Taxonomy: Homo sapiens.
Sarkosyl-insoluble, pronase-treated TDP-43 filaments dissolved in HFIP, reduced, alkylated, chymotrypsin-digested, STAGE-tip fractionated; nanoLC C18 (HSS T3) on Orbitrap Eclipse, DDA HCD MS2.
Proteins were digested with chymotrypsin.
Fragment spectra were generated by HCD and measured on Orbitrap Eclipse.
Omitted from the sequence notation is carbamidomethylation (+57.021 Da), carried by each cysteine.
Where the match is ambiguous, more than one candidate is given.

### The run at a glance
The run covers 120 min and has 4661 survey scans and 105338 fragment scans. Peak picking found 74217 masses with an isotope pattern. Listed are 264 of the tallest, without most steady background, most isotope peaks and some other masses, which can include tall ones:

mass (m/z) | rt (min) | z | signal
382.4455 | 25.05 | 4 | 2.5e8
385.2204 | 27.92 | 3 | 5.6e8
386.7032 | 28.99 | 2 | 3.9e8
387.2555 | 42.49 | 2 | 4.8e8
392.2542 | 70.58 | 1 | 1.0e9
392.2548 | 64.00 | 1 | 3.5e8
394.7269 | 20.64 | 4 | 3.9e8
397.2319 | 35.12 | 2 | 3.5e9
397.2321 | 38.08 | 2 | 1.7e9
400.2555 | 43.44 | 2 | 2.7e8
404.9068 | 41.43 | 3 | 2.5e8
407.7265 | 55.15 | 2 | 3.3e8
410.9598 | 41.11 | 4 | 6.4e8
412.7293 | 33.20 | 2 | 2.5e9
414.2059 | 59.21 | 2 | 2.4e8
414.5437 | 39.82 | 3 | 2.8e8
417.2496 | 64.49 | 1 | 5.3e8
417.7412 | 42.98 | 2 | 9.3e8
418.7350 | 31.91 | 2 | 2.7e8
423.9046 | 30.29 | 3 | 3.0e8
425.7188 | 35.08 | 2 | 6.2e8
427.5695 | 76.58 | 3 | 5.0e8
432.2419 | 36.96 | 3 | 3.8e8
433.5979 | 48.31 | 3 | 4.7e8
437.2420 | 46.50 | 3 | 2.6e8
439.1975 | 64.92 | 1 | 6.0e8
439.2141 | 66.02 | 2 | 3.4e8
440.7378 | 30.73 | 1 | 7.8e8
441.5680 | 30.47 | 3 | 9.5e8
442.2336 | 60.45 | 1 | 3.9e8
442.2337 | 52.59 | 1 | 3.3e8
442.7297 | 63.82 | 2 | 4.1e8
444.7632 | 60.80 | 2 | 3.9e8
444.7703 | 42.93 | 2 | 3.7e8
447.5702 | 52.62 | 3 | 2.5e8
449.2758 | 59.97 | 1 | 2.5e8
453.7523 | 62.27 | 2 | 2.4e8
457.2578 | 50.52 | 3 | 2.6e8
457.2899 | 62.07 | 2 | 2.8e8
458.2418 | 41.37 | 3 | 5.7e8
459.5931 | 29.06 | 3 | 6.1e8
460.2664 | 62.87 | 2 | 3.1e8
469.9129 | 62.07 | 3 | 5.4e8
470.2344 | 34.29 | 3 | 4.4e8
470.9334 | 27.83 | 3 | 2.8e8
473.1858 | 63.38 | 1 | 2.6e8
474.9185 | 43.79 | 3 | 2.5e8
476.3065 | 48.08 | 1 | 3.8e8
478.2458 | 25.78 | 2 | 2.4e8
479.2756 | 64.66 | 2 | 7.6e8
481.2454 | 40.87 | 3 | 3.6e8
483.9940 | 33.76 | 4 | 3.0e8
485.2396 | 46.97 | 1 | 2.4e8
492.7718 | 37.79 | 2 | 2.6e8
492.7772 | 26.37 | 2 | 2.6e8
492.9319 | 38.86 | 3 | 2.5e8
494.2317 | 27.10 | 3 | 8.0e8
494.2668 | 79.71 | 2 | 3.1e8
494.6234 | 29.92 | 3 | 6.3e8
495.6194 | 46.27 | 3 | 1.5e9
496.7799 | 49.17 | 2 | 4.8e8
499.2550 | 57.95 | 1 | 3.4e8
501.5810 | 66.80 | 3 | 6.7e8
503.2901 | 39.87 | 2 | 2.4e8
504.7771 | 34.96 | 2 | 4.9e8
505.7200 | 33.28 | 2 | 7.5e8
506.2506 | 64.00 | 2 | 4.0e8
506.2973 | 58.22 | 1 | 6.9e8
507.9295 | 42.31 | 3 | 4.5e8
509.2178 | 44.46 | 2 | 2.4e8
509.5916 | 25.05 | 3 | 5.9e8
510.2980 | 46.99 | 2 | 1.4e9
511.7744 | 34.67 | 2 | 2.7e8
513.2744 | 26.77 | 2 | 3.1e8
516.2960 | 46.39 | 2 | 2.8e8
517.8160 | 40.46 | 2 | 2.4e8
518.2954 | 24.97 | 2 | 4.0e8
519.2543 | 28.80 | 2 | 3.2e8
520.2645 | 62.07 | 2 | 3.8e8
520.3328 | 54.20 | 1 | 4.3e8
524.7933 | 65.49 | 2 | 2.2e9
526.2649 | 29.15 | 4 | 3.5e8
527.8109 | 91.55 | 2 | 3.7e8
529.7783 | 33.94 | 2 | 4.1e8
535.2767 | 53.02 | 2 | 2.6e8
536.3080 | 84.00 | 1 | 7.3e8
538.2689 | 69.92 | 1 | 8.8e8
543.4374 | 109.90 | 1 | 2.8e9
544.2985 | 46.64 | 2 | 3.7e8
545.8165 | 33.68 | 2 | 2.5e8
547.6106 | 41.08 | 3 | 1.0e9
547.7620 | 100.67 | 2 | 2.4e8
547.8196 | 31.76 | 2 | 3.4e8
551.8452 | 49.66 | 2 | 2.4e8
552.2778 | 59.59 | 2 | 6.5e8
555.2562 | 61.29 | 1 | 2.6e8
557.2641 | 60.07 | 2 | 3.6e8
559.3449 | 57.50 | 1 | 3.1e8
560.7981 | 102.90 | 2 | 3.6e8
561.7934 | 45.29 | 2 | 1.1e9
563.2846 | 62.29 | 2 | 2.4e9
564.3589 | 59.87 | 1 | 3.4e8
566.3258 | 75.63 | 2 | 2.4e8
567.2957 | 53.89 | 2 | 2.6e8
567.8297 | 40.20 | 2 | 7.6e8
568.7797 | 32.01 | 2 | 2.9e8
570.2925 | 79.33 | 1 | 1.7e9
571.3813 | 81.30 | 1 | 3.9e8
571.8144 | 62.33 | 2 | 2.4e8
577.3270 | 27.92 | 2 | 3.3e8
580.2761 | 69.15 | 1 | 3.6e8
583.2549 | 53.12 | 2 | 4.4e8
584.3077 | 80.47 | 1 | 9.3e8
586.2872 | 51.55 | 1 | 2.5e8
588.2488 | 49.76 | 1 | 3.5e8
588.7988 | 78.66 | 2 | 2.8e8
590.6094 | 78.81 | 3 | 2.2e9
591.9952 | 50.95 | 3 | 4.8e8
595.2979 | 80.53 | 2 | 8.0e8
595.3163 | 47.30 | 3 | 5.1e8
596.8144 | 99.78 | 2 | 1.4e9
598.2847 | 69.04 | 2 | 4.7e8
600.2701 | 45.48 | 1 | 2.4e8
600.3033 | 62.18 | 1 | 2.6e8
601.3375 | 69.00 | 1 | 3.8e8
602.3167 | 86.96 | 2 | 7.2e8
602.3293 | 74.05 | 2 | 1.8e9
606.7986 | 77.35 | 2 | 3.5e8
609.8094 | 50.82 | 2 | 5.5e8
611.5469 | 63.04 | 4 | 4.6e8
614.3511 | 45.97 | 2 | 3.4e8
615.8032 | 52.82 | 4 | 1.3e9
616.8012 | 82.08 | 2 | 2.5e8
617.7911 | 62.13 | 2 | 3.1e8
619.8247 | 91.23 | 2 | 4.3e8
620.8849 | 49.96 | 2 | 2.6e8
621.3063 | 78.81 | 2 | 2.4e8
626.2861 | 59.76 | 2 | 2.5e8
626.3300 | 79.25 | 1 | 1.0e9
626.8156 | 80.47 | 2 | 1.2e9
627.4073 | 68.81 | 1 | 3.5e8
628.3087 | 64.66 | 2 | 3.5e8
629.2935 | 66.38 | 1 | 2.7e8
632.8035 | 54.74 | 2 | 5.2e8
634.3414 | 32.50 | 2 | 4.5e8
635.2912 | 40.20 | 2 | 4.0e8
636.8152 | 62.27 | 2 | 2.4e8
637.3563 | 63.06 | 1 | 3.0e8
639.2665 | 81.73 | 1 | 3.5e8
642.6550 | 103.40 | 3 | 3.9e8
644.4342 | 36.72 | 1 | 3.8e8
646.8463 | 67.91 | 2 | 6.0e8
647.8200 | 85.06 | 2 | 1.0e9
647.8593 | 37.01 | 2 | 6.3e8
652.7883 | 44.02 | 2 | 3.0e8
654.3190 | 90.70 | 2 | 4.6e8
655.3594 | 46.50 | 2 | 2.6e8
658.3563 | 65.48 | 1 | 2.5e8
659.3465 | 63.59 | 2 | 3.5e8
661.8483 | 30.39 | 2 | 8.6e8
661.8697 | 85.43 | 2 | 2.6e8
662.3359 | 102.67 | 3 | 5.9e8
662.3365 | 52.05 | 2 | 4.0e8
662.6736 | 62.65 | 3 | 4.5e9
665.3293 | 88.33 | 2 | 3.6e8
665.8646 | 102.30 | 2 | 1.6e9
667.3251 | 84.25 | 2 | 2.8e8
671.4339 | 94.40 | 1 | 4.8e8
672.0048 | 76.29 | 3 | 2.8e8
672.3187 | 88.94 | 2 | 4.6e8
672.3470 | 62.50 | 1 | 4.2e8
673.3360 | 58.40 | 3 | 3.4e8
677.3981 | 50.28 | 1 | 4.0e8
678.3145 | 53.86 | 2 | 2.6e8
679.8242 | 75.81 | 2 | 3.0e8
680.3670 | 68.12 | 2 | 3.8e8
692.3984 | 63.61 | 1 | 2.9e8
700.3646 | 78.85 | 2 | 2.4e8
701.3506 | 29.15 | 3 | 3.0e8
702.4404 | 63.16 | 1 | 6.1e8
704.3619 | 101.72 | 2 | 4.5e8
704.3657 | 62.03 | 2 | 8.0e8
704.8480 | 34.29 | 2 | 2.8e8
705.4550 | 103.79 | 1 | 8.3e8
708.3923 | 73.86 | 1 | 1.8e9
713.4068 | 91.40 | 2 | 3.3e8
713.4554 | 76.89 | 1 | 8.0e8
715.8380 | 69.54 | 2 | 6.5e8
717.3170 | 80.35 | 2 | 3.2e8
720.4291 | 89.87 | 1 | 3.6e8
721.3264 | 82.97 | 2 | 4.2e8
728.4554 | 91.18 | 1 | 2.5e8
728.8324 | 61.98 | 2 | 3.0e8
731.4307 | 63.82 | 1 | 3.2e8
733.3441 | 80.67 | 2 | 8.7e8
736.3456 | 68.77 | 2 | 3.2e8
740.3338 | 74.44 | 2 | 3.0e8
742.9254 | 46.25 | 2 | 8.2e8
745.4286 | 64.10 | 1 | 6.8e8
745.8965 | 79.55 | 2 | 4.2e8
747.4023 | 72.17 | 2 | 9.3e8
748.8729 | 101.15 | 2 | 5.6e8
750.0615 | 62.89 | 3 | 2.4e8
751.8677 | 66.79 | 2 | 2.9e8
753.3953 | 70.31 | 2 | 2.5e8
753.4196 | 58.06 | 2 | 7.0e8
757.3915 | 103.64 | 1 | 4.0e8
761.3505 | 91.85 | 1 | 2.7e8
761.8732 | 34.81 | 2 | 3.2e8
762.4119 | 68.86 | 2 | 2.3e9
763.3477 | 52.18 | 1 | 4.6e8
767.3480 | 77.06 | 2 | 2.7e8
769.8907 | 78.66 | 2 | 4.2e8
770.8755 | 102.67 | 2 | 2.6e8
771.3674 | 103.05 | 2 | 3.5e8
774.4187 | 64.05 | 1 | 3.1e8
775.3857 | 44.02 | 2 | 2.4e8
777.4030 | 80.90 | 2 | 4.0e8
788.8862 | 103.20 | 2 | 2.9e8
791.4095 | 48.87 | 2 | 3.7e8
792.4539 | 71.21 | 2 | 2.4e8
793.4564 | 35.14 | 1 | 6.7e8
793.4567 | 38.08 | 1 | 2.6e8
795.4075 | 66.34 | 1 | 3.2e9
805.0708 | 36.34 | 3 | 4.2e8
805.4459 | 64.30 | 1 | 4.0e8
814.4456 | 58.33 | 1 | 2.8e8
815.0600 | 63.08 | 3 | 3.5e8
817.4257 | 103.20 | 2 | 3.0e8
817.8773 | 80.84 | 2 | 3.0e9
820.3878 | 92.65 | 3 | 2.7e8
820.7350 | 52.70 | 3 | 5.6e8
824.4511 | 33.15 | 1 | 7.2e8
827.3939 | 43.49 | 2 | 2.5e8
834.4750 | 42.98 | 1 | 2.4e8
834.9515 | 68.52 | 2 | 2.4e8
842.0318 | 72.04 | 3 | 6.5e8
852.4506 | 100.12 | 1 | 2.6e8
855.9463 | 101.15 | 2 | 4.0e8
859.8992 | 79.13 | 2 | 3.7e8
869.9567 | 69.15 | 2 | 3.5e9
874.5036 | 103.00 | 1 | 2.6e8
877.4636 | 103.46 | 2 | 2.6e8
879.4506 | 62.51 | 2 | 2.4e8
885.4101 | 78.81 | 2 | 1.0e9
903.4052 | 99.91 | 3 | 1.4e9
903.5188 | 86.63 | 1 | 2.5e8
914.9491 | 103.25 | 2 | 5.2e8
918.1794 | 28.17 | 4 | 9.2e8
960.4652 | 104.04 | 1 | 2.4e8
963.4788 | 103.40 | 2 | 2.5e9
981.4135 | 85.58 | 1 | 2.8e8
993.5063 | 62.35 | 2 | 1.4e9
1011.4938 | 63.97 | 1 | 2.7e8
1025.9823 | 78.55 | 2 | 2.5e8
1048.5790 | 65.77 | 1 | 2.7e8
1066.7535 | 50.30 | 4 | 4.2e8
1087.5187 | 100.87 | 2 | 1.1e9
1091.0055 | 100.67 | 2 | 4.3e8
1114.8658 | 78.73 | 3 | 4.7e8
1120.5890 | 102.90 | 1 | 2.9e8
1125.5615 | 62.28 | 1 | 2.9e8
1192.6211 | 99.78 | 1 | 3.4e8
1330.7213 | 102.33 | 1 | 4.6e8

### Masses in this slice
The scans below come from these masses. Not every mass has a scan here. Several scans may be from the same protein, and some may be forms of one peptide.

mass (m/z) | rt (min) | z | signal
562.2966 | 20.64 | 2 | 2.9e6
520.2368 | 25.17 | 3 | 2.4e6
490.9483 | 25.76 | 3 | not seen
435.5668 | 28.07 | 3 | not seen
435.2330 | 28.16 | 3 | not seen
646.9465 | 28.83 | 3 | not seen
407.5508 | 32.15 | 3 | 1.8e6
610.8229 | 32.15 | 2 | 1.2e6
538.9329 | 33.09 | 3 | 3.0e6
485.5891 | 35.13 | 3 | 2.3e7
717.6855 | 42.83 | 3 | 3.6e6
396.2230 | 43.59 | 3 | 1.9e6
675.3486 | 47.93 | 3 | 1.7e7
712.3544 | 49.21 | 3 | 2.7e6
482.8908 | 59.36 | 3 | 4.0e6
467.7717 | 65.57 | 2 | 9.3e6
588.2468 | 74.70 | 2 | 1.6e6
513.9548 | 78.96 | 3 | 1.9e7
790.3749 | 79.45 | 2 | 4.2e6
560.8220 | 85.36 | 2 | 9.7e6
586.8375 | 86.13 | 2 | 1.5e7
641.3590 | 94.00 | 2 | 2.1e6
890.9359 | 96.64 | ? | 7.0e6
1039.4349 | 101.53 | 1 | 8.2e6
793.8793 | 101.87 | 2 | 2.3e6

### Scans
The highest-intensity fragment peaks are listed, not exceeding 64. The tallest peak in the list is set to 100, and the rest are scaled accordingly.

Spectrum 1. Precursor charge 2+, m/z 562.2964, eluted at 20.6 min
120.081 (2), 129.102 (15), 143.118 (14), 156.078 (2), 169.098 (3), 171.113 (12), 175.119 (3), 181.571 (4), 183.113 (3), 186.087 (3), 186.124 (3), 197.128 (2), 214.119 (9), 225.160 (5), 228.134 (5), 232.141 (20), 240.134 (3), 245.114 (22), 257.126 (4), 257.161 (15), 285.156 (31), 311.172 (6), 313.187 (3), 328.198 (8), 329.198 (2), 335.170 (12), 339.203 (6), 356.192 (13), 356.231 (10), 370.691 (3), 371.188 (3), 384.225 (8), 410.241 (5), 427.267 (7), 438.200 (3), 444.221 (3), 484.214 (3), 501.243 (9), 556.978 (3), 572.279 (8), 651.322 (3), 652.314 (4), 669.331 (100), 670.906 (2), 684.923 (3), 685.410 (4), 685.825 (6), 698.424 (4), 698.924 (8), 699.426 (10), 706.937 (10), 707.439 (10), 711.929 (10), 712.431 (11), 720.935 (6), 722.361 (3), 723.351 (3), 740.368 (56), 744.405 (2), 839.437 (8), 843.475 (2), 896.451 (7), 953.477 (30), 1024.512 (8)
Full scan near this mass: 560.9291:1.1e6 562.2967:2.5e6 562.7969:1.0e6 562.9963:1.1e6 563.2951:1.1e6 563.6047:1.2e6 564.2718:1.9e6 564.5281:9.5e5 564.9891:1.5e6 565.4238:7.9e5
Proposed peptide: VAGGVAPAGPDGR
Estimated probability: 0.99
Source protein: Kelch repeat and BTB domain-containing protein 11 (KBTBD11, O94819)
Peak identities: 669.331: y(7); 740.368: y(8); 285.156: b(4); 953.477: y(11); 232.141: y(2); 257.161: a(4); 143.118: a(2); 171.113: b(2); 335.170: y(7) 2+; 356.231: a(5); 214.119: GGV internal; 501.243: y(5); 384.225: b(5); 1024.512: y(12); 572.279: y(6); 839.437: y(9); 896.451: y(10); 339.203: VAPA internal; 228.134: b(3); 240.134: APA internal; 723.351: y(8)-NH3; 651.322: y(7)-H2O; 186.087: AGG internal; 444.221: y(4); 169.098: AP internal; 370.691: y(8) 2+; 722.361: y(8)-H2O; 438.200: PAGPD internal; 175.119: y(1); 484.214: y(5)-NH3

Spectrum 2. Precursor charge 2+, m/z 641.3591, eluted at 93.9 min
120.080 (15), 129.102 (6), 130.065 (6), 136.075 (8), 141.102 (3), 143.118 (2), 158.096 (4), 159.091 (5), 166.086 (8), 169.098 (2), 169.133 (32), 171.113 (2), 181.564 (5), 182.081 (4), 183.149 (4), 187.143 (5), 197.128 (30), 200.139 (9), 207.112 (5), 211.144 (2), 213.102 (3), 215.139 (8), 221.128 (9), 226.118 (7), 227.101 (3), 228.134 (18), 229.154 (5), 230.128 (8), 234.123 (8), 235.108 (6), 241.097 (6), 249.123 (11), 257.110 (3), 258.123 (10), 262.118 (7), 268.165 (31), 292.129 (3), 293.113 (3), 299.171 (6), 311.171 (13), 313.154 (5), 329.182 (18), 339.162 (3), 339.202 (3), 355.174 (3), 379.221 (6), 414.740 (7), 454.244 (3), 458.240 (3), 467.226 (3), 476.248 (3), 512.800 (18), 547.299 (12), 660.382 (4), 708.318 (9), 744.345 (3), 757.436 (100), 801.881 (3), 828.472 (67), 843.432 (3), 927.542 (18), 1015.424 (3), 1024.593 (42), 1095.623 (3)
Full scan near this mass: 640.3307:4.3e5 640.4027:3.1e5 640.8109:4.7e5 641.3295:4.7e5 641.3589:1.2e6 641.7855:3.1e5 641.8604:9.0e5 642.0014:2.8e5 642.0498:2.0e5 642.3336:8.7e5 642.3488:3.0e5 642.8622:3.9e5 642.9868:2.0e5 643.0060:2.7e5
Proposed peptide: WAPVAPLPRGAF
Estimated probability: 0.99
Source protein: Kelch repeat and BTB domain-containing protein 11 (KBTBD11, O94819)
Peak identities: 757.436: y(7); 828.472: y(8); 1024.593: y(10); 169.133: PV-CO internal; 268.165: APV internal; 197.128: PV internal; 927.542: y(9); 512.800: y(10) 2+; 120.080: immonium F; 547.299: y(5); 258.123: b(2); 166.086: y(1); 230.128: a(2); 414.740: y(8) 2+; 379.221: y(7) 2+; 159.091: immonium W; 183.149: PL-CO internal; 660.382: y(6); 339.202: APVA internal; 1095.623: y(11); 454.244: b(4); 355.174: b(3); 141.102: AP-CO internal; 143.118: VA-CO internal; 171.113: VA internal; 169.098: AP internal; 211.144: PL internal

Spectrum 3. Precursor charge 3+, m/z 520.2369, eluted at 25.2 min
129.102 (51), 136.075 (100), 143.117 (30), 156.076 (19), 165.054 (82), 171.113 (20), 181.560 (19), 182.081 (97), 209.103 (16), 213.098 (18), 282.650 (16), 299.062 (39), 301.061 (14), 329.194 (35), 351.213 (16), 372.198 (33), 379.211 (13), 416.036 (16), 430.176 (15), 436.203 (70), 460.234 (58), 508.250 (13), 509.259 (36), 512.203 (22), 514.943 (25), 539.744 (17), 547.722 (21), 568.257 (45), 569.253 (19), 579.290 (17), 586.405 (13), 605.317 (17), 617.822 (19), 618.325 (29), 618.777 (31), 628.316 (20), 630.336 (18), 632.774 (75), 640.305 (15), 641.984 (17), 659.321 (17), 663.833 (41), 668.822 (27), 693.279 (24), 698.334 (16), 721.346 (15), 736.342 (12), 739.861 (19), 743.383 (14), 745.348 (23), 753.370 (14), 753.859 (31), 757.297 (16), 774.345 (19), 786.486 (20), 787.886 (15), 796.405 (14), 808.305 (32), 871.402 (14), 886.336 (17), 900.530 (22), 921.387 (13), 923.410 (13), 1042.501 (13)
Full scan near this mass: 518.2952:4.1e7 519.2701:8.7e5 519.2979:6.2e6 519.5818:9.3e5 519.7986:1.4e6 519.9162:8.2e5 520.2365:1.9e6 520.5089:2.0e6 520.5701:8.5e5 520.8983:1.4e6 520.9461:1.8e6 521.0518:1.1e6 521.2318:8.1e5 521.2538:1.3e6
Proposed peptide: AVAHEATTCHGEIY
Estimated probability: 0.99
Source protein: Kelch repeat and BTB domain-containing protein 11 (KBTBD11, O94819)
Peak identities: 136.075: immonium Y; 182.081: y(1); 632.774: b(12) 2+; 568.257: b(11) 2+; 143.117: a(2); 171.113: b(2); 539.744: b(10) 2+; 579.290: b(6); 351.213: a(4); 379.211: b(4); 508.250: b(5); 923.410: b(9)-H2O

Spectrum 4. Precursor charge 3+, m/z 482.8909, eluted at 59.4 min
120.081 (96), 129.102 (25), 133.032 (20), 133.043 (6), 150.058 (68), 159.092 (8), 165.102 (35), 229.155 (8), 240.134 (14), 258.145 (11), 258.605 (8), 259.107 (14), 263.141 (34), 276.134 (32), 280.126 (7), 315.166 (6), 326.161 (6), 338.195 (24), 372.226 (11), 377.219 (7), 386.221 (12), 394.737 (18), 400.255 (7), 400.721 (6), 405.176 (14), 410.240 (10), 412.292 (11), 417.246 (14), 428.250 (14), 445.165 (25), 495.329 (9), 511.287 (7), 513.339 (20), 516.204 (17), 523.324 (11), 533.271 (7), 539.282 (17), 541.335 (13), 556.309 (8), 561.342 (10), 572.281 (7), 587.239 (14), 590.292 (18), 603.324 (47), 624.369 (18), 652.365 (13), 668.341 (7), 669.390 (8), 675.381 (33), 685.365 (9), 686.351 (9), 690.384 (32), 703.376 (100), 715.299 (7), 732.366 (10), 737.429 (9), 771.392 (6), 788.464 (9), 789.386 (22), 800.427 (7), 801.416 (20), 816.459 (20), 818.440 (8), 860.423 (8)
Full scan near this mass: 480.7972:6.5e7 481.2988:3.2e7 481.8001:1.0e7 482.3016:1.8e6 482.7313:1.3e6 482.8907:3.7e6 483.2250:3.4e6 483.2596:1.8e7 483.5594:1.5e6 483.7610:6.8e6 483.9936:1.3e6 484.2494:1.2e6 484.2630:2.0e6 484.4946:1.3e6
Proposed peptide: CFHAAAGEWREL
Estimated probability: 0.99
Source protein: Kelch repeat and BTB domain-containing protein 11 (KBTBD11, O94819)
Peak identities: 120.081: immonium F; 603.324: y(4); 445.165: b(3); 789.386: y(6); 516.204: b(4); 587.239: b(5); 417.246: y(3); 732.366: y(5); 860.423: y(7); 159.092: immonium W; 258.605: b(4) 2+; 715.299: b(7); 133.043: a(1)

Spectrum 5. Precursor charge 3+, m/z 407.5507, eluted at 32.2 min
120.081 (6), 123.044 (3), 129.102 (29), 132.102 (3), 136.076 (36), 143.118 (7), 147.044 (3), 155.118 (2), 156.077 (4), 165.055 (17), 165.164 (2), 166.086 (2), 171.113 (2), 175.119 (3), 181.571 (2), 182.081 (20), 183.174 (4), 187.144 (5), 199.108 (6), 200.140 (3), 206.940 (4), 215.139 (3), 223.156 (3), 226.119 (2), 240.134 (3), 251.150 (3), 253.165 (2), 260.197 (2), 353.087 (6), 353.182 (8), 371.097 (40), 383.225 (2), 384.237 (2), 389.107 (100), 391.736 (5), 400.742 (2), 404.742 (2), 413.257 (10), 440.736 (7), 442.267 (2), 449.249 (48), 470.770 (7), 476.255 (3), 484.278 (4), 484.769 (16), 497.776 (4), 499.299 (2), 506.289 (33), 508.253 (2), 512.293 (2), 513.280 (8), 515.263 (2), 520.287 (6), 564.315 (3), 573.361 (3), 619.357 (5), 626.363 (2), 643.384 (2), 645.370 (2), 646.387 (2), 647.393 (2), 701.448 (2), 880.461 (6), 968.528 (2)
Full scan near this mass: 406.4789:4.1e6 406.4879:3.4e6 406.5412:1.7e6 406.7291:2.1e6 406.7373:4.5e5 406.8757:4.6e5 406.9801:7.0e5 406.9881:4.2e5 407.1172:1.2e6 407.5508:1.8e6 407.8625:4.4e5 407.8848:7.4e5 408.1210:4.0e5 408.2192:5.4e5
Proposed peptide: RLNELRDAAY
Estimated probability: 0.99
Source protein: Kelch repeat and BTB domain-containing protein 11 (KBTBD11, O94819)
Peak identities: 449.249: b(7) 2+; 136.076: immonium Y; 182.081: y(1); 484.769: b(8) 2+; 513.280: b(4); 440.736: b(7)-NH3 2+; 520.287: b(9) 2+; 880.461: b(7)-NH3; 391.736: b(6) 2+; 476.255: b(8)-NH3 2+; 626.363: b(5); 384.237: b(3); 968.528: b(8); 253.165: b(2)-NH3; 383.225: b(6)-NH3 2+

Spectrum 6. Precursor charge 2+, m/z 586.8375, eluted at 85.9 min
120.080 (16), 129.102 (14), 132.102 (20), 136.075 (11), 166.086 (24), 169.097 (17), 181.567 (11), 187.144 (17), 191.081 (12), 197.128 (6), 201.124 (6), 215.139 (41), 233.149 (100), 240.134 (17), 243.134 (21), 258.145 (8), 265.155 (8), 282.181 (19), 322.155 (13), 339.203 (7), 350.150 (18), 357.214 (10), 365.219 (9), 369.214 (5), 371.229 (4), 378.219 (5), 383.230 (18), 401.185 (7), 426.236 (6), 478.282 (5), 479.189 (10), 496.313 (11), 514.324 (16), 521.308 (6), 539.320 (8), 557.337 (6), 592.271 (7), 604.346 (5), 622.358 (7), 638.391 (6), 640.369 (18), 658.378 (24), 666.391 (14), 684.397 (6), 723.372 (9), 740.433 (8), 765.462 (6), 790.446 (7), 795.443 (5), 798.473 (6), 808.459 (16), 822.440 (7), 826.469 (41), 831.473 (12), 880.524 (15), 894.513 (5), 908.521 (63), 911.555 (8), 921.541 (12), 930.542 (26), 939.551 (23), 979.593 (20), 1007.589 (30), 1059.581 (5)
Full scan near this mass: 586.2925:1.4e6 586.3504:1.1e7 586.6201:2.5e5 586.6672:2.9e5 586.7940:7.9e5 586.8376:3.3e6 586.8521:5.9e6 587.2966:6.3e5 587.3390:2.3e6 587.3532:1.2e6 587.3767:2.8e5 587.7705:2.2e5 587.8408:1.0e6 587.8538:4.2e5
Proposed peptide: LEVLREPAVF
Estimated probability: 0.99
Source protein: Kelch repeat and BTB domain-containing protein 11 (KBTBD11, O94819)
Peak identities: 908.521: b(8); 215.139: a(2); 1007.589: b(9); 930.542: y(8); 166.086: y(1); 243.134: b(2); 979.593: a(9); 120.080: immonium F; 880.524: a(8); 831.473: y(7); 265.155: y(2); 740.433: b(6); 1059.581: y(9)

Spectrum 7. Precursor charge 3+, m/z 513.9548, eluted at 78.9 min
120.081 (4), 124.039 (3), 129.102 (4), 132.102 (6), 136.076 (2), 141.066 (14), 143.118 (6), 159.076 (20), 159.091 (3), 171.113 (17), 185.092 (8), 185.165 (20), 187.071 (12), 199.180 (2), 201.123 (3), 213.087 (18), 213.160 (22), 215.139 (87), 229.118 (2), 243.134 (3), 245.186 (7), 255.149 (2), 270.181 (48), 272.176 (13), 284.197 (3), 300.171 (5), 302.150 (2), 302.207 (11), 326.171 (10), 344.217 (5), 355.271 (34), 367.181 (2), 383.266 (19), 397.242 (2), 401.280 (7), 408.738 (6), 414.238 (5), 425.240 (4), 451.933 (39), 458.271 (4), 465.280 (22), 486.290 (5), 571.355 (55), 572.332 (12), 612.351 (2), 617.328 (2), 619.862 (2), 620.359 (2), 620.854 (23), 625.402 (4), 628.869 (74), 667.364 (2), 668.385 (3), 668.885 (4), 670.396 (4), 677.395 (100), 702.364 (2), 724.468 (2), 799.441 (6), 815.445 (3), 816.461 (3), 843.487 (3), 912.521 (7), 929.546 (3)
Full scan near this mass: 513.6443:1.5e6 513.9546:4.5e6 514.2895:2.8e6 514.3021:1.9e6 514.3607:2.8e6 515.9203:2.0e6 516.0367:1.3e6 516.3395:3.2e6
Proposed peptide: GEPDLVLEVSGRRL
Estimated probability: 0.99
Source protein: Kelch repeat and BTB domain-containing protein 11 (KBTBD11, O94819)
Peak identities: 677.395: y(12) 2+; 215.139: LE-CO internal; 628.869: y(11) 2+; 571.355: y(10) 2+; 451.933: y(12) 3+; 213.160: LV internal; 465.280: y(8) 2+; 159.076: a(2); 185.165: LV-CO internal; 213.087: PD internal; 187.071: b(2); 326.171: PDL internal; 185.092: PD-CO internal; 912.521: y(8)-NH3; 799.441: y(7)-NH3; 132.102: y(1); 408.738: y(7) 2+; 344.217: y(6) 2+; 670.396: y(6)-NH3; 425.240: PDLV internal; 668.885: y(12)-NH3 2+; 668.385: y(12)-H2O 2+; 243.134: LE internal; 201.123: DL-CO internal; 929.546: y(8); 816.461: y(7); 229.118: DL internal; 667.364: PDLVLE internal; 620.359: y(11)-NH3 2+; 619.862: y(11)-H2O 2+

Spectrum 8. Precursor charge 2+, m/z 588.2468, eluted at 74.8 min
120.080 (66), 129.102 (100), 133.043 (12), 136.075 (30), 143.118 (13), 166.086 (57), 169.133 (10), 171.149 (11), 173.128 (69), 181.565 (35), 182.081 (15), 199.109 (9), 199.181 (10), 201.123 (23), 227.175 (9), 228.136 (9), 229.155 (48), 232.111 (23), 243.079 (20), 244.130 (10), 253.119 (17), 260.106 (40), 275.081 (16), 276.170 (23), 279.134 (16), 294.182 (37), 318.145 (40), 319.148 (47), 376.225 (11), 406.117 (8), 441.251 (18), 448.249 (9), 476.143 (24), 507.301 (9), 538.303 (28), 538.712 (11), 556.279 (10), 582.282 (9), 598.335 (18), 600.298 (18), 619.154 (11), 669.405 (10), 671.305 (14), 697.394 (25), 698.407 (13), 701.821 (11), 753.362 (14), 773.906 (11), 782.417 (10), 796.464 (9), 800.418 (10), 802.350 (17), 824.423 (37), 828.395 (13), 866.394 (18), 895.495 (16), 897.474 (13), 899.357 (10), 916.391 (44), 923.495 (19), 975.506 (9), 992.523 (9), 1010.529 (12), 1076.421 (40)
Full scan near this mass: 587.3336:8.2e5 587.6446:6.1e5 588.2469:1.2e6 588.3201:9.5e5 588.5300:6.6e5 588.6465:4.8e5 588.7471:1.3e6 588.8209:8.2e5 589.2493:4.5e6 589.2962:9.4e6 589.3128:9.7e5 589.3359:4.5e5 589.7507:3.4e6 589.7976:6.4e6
Proposed peptide: VCNMDDFKF
Estimated probability: 0.99
Source protein: ATP-dependent RNA helicase SUPV3L1, mitochondrial (SUPV3L1, Q8IYB8)
Peak identities: 120.080: immonium F; 166.086: y(1); 916.391: y(7); 260.106: b(2); 1076.421: y(8); 294.182: y(2); 476.143: NMDD internal; 232.111: a(2); 276.170: y(2)-H2O; 441.251: y(3); 802.350: y(6); 671.305: y(5); 133.043: immonium C(cam); 538.712: y(8) 2+; 556.279: y(4); 899.357: y(7)-NH3

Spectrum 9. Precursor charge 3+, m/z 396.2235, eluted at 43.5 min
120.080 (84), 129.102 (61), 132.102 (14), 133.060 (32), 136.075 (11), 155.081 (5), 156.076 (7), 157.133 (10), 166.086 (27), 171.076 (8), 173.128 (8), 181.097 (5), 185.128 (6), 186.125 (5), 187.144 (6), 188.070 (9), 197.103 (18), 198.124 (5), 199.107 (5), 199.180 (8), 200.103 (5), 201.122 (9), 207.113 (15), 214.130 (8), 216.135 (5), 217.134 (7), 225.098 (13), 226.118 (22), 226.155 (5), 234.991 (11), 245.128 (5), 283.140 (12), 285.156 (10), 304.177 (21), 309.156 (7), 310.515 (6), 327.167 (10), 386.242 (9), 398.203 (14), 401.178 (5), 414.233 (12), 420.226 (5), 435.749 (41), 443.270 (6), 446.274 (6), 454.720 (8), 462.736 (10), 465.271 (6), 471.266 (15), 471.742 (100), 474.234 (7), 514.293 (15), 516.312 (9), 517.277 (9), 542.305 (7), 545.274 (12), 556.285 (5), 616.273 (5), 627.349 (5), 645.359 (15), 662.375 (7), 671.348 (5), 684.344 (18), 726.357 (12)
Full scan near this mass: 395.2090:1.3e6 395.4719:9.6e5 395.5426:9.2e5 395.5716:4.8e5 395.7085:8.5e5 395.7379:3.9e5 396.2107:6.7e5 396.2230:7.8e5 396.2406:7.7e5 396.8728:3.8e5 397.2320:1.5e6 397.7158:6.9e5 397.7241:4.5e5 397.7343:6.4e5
Proposed peptide: GRLSGAERDLL
Estimated probability: 0.99
Source protein: Kelch repeat and BTB domain-containing protein 11 (KBTBD11, O94819)
Peak identities: 471.742: b(9) 2+; 197.103: b(2)-NH3; 645.359: y(5); 471.266: b(5); 132.102: y(1); 414.233: b(8) 2+; 327.167: b(7)-H2O 2+; 462.736: b(9)-H2O 2+; 516.312: y(4); 214.130: b(2); 542.305: b(6); 443.270: a(5); 671.348: b(7); 627.349: y(5)-H2O; 401.178: ERD internal

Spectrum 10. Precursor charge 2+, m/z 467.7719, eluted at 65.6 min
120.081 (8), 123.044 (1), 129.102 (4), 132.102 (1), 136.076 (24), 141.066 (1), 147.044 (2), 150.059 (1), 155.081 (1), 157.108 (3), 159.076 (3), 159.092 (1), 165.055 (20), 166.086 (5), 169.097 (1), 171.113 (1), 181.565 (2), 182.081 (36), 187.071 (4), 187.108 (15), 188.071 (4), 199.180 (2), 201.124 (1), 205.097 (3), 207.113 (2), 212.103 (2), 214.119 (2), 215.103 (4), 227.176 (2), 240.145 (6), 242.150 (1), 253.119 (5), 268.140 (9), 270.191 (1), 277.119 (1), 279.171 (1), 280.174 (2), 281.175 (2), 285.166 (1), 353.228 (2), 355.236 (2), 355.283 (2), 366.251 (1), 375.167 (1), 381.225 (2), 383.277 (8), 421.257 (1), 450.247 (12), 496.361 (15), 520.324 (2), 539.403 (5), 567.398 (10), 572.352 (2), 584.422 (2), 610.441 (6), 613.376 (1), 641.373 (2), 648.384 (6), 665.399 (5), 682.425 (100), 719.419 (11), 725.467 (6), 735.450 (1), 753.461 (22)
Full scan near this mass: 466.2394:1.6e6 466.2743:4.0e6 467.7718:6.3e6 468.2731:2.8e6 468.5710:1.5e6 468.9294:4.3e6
Proposed peptide: RLLLADAY
Estimated probability: 0.99
Source protein: Kelch repeat and BTB domain-containing protein 11 (KBTBD11, O94819)
Peak identities: 682.425: b(6); 182.081: y(1); 136.076: immonium Y; 753.461: b(7); 496.361: b(4); 567.398: b(5); 383.277: b(3); 725.467: a(7); 539.403: a(5); 253.119: y(2); 665.399: b(6)-NH3; 187.071: AD internal; 159.076: AD-CO internal; 227.176: LL internal; 199.180: LL-CO internal; 355.283: a(3); 270.191: b(2); 366.251: b(3)-NH3; 735.450: b(7)-H2O

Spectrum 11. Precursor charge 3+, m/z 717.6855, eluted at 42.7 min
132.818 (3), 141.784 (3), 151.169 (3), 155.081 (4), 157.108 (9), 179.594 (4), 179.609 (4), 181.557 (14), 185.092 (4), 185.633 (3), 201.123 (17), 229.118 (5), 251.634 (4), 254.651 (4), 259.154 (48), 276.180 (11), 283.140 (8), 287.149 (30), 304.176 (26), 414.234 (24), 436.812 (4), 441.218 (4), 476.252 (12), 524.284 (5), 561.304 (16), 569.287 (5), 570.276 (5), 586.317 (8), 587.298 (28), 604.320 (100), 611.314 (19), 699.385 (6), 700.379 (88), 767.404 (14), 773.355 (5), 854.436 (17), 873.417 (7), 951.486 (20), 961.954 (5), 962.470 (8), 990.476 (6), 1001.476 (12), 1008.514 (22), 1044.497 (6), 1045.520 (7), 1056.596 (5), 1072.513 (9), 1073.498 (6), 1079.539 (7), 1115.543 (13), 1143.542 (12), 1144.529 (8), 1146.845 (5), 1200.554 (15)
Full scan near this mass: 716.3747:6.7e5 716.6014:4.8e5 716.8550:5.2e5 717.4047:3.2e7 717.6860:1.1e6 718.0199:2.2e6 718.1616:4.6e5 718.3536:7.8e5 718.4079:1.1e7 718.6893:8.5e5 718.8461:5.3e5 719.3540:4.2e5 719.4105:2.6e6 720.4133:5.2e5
Proposed peptide: DLSGSRGEAQAAGPSGVSVSRY
Estimated probability: 0.90
Source protein: Kelch repeat and BTB domain-containing protein 11 (KBTBD11, O94819)
Peak identities: 1008.514: y(10); 951.486: y(9); 611.314: y(5); 201.123: a(2); 854.436: y(8); 1200.554: b(13); 767.404: y(7); 1115.543: a(12); 1143.542: b(12); 476.252: y(9) 2+; 1001.476: b(10); 1072.513: b(11); 1079.539: y(11); 873.417: b(9); 524.284: y(4); 961.954: y(20) 2+; 229.118: b(2)

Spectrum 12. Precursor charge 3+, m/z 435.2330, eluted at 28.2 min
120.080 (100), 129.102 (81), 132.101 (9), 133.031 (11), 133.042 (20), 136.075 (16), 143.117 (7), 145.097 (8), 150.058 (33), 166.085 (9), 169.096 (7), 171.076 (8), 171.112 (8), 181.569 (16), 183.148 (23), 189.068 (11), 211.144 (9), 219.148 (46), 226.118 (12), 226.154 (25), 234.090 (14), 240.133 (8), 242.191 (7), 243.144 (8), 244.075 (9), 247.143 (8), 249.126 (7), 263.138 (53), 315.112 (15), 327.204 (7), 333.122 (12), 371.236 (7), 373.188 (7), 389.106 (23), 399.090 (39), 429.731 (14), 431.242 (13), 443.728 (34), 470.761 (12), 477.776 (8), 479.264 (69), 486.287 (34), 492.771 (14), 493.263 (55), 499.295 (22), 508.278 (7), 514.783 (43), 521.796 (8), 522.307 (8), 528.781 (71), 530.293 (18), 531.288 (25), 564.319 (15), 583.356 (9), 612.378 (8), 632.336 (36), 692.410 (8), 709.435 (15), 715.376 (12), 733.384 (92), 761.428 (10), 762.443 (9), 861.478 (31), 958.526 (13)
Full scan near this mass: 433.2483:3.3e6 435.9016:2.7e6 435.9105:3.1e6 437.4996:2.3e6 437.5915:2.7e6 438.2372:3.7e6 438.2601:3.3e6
Proposed peptide: CTAPINKKQPF
Estimated probability: 0.99
Source protein: ATP-dependent RNA helicase SUPV3L1, mitochondrial (SUPV3L1, Q8IYB8)
Peak identities: 120.080: immonium F; 263.138: y(2); 486.287: y(8) 2+; 499.295: NKKQ internal; 133.042: a(1); 709.435: PINKKQ internal; 315.112: b(3)-H2O; 234.090: a(2); 333.122: b(3); 761.428: y(6); 166.085: y(1); 244.075: b(2)-H2O; 477.776: y(8)-NH3 2+; 371.236: NKK internal; 373.188: y(3)-H2O

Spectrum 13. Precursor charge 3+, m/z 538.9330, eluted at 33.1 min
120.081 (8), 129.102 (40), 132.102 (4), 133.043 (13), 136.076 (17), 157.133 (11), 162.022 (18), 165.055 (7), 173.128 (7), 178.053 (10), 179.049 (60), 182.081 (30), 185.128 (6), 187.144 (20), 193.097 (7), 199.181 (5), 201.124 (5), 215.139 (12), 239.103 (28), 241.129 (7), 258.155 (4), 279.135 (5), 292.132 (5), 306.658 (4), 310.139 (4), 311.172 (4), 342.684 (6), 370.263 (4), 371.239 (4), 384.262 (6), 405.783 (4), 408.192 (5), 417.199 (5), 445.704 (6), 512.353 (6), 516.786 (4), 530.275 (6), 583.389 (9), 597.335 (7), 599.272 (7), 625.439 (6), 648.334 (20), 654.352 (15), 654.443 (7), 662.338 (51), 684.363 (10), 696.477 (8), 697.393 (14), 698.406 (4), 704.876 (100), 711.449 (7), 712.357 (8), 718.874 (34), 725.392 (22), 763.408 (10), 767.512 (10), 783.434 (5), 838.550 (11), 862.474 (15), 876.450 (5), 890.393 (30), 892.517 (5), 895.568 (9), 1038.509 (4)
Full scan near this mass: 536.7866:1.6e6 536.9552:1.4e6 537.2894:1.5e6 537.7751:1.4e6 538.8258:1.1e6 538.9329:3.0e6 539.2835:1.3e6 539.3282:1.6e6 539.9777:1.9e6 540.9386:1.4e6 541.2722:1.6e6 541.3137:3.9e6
Proposed peptide: TRLPEGAPARGCGLC
Estimated probability: 0.99
Source protein: Kelch repeat and BTB domain-containing protein 11 (KBTBD11, O94819)
Peak identities: 179.049: y(1); 662.338: b(13) 2+; 718.874: b(14) 2+; 890.393: y(8); 725.392: b(7); 654.352: b(6); 697.393: a(7); 133.043: immonium C(cam); 597.335: b(5); 241.129: b(2)-NH3; 599.272: PARGCG internal; 445.704: y(8) 2+; 292.132: y(2); 876.450: b(9)-NH3; 371.239: b(3); 258.155: b(2); 516.786: b(10)-NH3 2+

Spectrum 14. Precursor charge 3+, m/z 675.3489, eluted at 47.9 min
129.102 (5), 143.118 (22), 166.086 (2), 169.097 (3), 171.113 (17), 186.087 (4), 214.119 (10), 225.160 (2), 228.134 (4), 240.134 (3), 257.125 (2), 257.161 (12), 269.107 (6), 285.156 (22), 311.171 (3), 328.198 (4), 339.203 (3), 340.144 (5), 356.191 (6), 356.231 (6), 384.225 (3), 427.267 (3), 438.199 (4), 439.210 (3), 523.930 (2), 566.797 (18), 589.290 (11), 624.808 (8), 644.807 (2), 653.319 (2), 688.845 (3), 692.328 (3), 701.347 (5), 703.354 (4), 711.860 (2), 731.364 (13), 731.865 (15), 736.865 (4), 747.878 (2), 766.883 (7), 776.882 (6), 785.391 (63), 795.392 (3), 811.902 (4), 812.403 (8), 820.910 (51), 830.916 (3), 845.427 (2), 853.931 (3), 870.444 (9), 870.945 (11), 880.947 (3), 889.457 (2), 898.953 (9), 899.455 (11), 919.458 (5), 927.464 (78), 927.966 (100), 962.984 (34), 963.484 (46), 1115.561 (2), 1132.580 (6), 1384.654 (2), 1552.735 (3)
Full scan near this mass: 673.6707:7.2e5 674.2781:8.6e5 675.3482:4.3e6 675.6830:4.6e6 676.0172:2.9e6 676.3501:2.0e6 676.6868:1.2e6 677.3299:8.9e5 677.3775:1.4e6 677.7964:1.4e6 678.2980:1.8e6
Relative to scan 1, this peptide measures about 900.45 Da heavier. Shared peaks include that scan's b(2), b(3), b(4) and b(5). Moved by the same mass, divided by the ion's charge: that scan's y(2) to 1132.580 (y(10) here), y(7) 2+ to 785.391 (y(15) 2+ here), y(8) 2+ to 820.910 (y(16) 2+ here).
Proposed peptide: VAGGVAPAGPDGRARPSDQVF
Estimated probability: 0.99
Source protein: Kelch repeat and BTB domain-containing protein 11 (KBTBD11, O94819)
Peak identities: 927.966: y(19) 2+ iso1; 927.464: y(19) 2+; 785.391: y(15) 2+; 820.910: y(16) 2+; 963.484: y(20) 2+ iso1; 962.984: y(20) 2+; 143.118: a(2); 285.156: b(4); 566.797: y(10) 2+; 171.113: b(2); 257.161: a(4); 899.455: y(18) 2+ iso1; 870.945: y(17) 2+ iso1; 214.119: GGV internal; 898.953: y(18) 2+; 870.444: y(17) 2+; 812.403: y(16)-NH3 2+; 1132.580: y(10); 776.882: y(15)-NH3 2+; 356.231: a(5); 701.347: y(13) 2+; 919.458: y(8); 438.199: PAGPD internal; 736.865: y(14) 2+; 228.134: b(3); 186.087: AGG internal; 811.902: y(16)-H2O 2+; 384.225: b(5); 240.134: APA internal; 1552.735: y(15)-NH3; 339.203: VAPA internal; 692.328: y(6); 169.097: AP internal; 1384.654: y(13)-NH3; 1115.561: y(10)-NH3; 166.086: y(1)

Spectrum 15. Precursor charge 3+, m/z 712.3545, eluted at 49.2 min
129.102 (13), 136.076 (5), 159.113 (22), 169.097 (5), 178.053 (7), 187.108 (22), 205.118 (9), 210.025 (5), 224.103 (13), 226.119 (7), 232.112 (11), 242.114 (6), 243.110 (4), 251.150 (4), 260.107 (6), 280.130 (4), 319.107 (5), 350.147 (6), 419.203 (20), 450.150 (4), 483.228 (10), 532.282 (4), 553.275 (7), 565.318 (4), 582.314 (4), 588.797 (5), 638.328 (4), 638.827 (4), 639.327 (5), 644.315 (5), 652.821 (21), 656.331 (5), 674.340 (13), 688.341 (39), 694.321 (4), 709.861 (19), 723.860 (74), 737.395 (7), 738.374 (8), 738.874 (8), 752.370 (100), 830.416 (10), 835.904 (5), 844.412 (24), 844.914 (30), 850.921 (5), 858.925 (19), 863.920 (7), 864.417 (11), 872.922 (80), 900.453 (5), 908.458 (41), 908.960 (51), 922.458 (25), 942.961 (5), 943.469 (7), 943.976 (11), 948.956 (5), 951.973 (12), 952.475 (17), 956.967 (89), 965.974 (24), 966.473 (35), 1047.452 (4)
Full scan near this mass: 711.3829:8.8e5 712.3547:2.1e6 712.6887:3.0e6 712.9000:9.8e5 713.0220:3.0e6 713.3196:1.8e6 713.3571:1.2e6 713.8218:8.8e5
Proposed peptide: RFDLSGSRGEAQAAGPSGVSVS
Estimated probability: 0.99
Source protein: Kelch repeat and BTB domain-containing protein 11 (KBTBD11, O94819)
Peak identities: 752.370: b(15) 2+; 956.967: b(20)-H2O 2+; 872.922: b(18) 2+; 723.860: b(14) 2+; 688.341: b(13) 2+; 966.473: b(20) 2+ iso1; 844.914: b(17) 2+ iso1; 922.458: b(19) 2+; 844.412: b(17) 2+; 965.974: b(20) 2+; 187.108: y(2)-H2O; 652.821: b(12) 2+; 419.203: b(3); 858.925: y(19) 2+; 224.103: GPS-H2O internal; 864.417: b(18)-NH3 2+; 205.118: y(2); 226.119: AGP internal; 863.920: b(18)-H2O 2+; 553.275: b(10) 2+; 242.114: GPS internal; 588.797: b(11) 2+; 835.904: b(17)-NH3 2+

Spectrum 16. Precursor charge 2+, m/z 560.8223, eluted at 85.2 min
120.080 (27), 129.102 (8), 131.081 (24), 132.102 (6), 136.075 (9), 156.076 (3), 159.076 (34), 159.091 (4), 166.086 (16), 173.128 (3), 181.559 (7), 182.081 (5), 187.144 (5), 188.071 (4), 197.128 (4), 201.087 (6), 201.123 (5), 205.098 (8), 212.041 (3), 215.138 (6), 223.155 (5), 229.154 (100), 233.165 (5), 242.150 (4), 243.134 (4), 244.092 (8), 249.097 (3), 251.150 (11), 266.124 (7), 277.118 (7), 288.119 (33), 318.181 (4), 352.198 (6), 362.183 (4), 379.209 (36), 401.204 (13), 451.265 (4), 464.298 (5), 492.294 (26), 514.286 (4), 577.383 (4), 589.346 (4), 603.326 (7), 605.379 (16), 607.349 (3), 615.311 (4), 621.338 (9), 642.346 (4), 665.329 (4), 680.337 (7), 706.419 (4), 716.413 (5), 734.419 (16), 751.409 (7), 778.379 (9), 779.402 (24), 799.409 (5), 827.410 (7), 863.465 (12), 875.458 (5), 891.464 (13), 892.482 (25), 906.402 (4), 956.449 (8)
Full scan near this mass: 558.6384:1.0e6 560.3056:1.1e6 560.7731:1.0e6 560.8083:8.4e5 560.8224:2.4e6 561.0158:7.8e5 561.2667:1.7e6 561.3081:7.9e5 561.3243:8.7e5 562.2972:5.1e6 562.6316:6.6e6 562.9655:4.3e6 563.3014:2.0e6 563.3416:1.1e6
Proposed peptide: SAELIQHIPL
Estimated probability: 0.99
Source protein: ATP-dependent RNA helicase SUPV3L1, mitochondrial (SUPV3L1, Q8IYB8)
Peak identities: 229.154: y(2); 379.209: IQH internal; 159.076: b(2); 288.119: b(3); 492.294: LIQH internal; 892.482: b(8); 779.402: b(7); 131.081: a(2); 401.204: b(4); 251.150: HI internal; 751.409: a(7); 266.124: QH internal; 201.087: AE internal; 132.102: y(1); 875.458: b(8)-NH3; 223.155: HI-CO internal; 243.134: EL internal; 514.286: b(5); 642.346: b(6); 242.150: IQ internal; 607.349: y(5)
Likely also present: TLHVGDGFEF (2+), giving 166.086: y(1); 215.138: b(2); 352.198: b(3); 451.265: b(4); 680.337: b(7); 956.449: b(9)

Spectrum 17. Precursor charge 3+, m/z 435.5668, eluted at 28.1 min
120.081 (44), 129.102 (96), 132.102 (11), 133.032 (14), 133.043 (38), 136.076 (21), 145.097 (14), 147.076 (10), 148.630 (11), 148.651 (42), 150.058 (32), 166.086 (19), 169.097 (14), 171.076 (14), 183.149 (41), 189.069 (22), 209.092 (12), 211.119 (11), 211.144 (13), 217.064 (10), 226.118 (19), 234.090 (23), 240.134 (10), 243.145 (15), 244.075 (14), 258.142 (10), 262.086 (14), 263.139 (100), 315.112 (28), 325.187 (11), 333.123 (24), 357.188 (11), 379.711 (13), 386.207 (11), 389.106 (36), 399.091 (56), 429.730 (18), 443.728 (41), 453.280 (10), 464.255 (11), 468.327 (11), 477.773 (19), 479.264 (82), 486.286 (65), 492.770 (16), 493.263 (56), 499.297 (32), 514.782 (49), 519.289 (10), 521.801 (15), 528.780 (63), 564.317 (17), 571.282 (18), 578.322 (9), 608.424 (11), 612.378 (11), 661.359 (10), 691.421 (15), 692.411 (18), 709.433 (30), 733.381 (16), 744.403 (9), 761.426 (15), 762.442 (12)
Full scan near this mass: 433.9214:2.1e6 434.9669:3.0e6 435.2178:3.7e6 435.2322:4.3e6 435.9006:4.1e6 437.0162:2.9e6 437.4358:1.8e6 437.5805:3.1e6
Proposed peptide: CTAPINKKQPF via the M+1 peak
Estimated probability: 0.99
Source protein: ATP-dependent RNA helicase SUPV3L1, mitochondrial (SUPV3L1, Q8IYB8)
Peak identities: 263.139: y(2); 486.286: y(8) 2+; 120.081: immonium F; 133.043: a(1); 499.297: NKKQ internal; 709.433: PINKKQ internal; 315.112: b(3)-H2O; 333.123: b(3); 234.090: a(2); 166.086: y(1); 477.773: y(8)-NH3 2+; 761.426: y(6); 521.801: y(9) 2+; 244.075: b(2)-H2O; 262.086: b(2); 325.187: PIN internal; 453.280: PINK internal; 519.289: y(4); 744.403: y(6)-NH3

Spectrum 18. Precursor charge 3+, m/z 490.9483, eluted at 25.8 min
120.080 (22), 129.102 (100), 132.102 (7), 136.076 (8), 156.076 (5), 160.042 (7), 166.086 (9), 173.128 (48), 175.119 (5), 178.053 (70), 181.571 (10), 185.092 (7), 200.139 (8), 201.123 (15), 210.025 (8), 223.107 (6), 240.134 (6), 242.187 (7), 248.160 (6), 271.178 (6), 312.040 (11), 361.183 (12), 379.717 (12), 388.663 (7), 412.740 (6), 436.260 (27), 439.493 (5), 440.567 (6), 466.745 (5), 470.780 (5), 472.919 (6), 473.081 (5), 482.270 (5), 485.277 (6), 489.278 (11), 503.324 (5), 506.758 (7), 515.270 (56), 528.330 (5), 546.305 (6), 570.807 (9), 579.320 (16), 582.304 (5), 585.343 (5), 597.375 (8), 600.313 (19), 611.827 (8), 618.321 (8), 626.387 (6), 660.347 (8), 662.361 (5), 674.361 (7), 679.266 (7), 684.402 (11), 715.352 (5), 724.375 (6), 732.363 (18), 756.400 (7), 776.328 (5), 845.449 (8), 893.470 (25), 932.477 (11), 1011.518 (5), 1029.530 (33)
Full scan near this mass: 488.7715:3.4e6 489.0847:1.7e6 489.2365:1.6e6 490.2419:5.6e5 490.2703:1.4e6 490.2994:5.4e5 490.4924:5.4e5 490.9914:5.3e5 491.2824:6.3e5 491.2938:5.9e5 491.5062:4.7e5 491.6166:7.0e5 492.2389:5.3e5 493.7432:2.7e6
Proposed peptide: SLIKPSINEKGER
Estimated probability: 0.99
Source protein: ATP-dependent RNA helicase SUPV3L1, mitochondrial (SUPV3L1, Q8IYB8)
Peak identities: 515.270: y(9) 2+; 173.128: a(2); 1029.530: y(9); 600.313: y(5)-H2O; 732.363: y(6); 579.320: y(10) 2+; 201.123: b(2); 361.183: y(3); 489.278: y(4); 932.477: y(8); 570.807: y(10)-NH3 2+; 845.449: y(7); 618.321: y(5); 506.758: y(9)-NH3 2+; 485.277: prec-NH3 3+; 626.387: b(6); 175.119: y(1); 1011.518: y(9)-H2O; 466.745: y(8) 2+

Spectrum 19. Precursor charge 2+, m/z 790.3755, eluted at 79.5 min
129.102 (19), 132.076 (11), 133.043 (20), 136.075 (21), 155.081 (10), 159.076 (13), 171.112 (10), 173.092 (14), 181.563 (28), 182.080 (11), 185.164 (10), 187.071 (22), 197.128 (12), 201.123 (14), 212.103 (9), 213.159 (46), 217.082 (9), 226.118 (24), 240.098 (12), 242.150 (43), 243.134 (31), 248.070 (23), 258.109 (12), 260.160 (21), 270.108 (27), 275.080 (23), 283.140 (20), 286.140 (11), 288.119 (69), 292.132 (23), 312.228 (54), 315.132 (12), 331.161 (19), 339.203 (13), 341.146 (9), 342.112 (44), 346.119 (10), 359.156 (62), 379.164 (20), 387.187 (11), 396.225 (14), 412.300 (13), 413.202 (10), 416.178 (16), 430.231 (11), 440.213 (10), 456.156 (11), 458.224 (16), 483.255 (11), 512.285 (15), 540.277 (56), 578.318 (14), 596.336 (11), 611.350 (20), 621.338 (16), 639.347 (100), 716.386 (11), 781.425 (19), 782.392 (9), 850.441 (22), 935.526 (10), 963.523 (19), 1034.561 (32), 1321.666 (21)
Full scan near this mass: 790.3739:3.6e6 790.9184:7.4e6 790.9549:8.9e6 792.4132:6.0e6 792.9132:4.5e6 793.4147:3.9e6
Proposed peptide: ATDAVGPQLSLANCY
Estimated probability: 0.99
Source protein: Kelch repeat and BTB domain-containing protein 11 (KBTBD11, O94819)
Peak identities: 288.119: b(3); 359.156: b(4); 342.112: y(2); 270.108: b(3)-H2O; 136.075: immonium Y; 283.140: GPQ internal; 133.043: immonium C(cam); 331.161: a(4); 458.224: b(5); 173.092: b(2); 396.225: GPQL internal; 339.203: PQL internal; 456.156: y(3); 387.187: TDAV internal; 430.231: a(5); 182.080: y(1); 286.140: DAV internal; 440.213: b(5)-H2O; 346.119: ANC internal; 155.081: b(2)-H2O; 341.146: b(4)-H2O

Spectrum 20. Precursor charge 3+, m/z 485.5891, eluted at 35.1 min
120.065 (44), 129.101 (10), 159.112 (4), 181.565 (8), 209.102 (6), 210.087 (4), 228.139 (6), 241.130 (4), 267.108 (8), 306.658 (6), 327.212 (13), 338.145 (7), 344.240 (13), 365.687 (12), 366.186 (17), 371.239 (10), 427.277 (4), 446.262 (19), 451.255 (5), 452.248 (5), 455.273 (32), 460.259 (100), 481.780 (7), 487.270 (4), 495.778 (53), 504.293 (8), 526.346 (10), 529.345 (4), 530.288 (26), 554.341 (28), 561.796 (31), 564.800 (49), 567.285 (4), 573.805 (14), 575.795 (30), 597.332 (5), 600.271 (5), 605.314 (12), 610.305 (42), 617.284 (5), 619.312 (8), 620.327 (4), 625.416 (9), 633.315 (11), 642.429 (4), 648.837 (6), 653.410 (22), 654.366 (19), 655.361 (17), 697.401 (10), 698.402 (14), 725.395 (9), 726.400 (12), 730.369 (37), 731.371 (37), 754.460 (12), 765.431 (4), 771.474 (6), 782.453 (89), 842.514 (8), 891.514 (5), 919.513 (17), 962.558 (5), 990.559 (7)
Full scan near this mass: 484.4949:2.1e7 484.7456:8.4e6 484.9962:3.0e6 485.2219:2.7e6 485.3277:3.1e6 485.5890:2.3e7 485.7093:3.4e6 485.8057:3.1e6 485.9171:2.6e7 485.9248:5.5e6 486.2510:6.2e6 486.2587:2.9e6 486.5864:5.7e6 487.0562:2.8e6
Against scan 13, the neutral mass is about 160.03 Da lighter. Shared peaks include that scan's b(3), b(5), b(6) and b(7). Moved by the same mass, divided by the ion's charge: that scan's y(8) to 730.369 (y(7) here), y(8) 2+ to 365.687 (y(7) 2+ here).
Proposed peptide: TRLPEGAPARGCGL
Estimated probability: 0.90
Source protein: Kelch repeat and BTB domain-containing protein 11 (KBTBD11, O94819)
Peak identities: 730.369: y(7); 654.366: b(6); 365.687: y(7) 2+; 633.315: y(6); 371.239: b(3); 697.401: a(7); 725.395: b(7); 597.332: b(5); 241.130: b(2)-NH3

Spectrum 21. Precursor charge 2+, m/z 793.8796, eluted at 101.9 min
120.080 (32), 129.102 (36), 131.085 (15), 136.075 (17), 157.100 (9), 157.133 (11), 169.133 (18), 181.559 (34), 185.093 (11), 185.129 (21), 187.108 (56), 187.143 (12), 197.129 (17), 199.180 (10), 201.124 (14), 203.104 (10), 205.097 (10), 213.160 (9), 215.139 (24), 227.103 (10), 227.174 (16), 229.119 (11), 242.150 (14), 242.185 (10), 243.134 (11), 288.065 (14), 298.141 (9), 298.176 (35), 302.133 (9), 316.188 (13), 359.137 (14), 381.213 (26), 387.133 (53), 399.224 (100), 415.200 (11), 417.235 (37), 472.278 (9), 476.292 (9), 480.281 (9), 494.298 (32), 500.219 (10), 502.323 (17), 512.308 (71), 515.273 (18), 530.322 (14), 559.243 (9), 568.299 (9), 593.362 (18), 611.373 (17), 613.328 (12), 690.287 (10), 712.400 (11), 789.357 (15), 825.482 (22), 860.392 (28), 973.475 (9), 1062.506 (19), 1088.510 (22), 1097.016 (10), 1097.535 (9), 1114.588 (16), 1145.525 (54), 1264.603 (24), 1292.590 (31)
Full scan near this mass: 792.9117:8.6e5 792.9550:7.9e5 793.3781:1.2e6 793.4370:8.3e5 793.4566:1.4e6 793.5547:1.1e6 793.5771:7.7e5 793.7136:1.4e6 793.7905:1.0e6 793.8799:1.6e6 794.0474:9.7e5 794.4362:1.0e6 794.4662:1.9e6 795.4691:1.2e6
Proposed peptide: ERSADMVALDGFIY
Estimated probability: 0.99
Source protein: Kelch repeat and BTB domain-containing protein 11 (KBTBD11, O94819)
Peak identities: 1145.525: b(11); 120.080: immonium F; 1292.590: b(12); 860.392: b(8); 1264.603: a(12); 1088.510: b(10); 136.075: immonium Y; 789.357: b(7); 690.287: b(6); 973.475: b(9); 559.243: b(5)

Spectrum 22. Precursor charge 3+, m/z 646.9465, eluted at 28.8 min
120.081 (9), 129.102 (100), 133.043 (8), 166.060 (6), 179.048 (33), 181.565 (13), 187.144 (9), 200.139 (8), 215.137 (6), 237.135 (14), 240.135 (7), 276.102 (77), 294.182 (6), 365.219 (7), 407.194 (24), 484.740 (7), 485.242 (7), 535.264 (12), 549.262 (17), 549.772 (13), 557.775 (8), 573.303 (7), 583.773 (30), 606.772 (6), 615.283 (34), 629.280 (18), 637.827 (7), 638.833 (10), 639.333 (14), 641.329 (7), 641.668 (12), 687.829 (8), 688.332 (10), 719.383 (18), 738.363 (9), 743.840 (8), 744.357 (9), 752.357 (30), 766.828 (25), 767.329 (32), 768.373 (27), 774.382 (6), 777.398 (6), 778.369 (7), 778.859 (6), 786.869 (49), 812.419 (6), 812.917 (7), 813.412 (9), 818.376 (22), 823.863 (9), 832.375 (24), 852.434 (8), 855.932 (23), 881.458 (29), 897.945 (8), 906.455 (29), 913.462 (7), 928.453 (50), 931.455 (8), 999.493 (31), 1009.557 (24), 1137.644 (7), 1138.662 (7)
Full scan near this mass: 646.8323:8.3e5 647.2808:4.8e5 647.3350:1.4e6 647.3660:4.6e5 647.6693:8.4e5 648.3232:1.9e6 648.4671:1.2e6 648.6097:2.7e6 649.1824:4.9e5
Proposed peptide: KYDPRRDEWQECPC
Estimated probability: 0.90
Source protein: Kelch repeat and BTB domain-containing protein 11 (KBTBD11, O94819)
Peak identities: 276.102: y(2); 615.283: b(9)-NH3 2+; 179.048: y(1); 767.329: y(11) 2+ iso1; 752.357: b(11) 2+; 766.828: y(11) 2+; 832.375: b(12) 2+; 407.194: b(3); 688.332: b(10) 2+ iso1; 823.863: b(12)-NH3 2+; 133.043: immonium C(cam); 687.829: b(10) 2+; 743.840: b(11)-NH3 2+; 913.462: b(7)-H2O

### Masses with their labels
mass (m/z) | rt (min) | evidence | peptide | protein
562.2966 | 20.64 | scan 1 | VAGGVAPAGPDGR | KBTBD11
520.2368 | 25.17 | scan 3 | AVAHEATTCHGEIY | KBTBD11
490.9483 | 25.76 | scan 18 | SLIKPSINEKGER | SUPV3L1
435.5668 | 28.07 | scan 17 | CTAPINKKQPF via the M+1 peak | SUPV3L1
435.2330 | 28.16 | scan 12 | CTAPINKKQPF | SUPV3L1
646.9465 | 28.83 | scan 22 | KYDPRRDEWQECPC | KBTBD11
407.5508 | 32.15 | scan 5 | RLNELRDAAY | KBTBD11
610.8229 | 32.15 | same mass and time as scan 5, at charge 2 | RLNELRDAAY | KBTBD11
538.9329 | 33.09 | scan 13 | TRLPEGAPARGCGLC | KBTBD11
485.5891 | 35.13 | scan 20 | TRLPEGAPARGCGL | KBTBD11
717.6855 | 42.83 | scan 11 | DLSGSRGEAQAAGPSGVSVSRY | KBTBD11
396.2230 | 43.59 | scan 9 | GRLSGAERDLL | KBTBD11
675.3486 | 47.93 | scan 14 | VAGGVAPAGPDGRARPSDQVF | KBTBD11
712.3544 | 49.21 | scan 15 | RFDLSGSRGEAQAAGPSGVSVS | KBTBD11
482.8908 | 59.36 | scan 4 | CFHAAAGEWREL | KBTBD11
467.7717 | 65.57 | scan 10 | RLLLADAY | KBTBD11
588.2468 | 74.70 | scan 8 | VCNMDDFKF | SUPV3L1
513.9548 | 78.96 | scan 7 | GEPDLVLEVSGRRL | KBTBD11
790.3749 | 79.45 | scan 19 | ATDAVGPQLSLANCY | KBTBD11
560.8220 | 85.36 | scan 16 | SAELIQHIPL | SUPV3L1
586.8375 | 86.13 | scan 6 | LEVLREPAVF | KBTBD11
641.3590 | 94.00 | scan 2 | WAPVAPLPRGAF | KBTBD11
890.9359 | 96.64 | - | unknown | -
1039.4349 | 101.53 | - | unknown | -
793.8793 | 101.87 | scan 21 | ERSADMVALDGFIY | KBTBD11

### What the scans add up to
- Scans 1, 2, 3, 4, 5, 6, 7, 9, 10, 11, 13, 14, 15, 19, 20, 21 and 22: 17 peptides of Kelch repeat and BTB domain-containing protein 11 (KBTBD11, O94819). These scans cover residues 138-151, 185-192, 223-237, 247-256, 264-284, 329-355, 363-383, 435-460, 472-485 and 490-527 of its 623 residues.
- Scans 8, 12, 16, 17 and 18: 4 peptides of ATP-dependent RNA helicase SUPV3L1, mitochondrial (SUPV3L1, Q8IYB8). These scans cover residues 442-454, 548-566 and 575-585 of its 786 residues.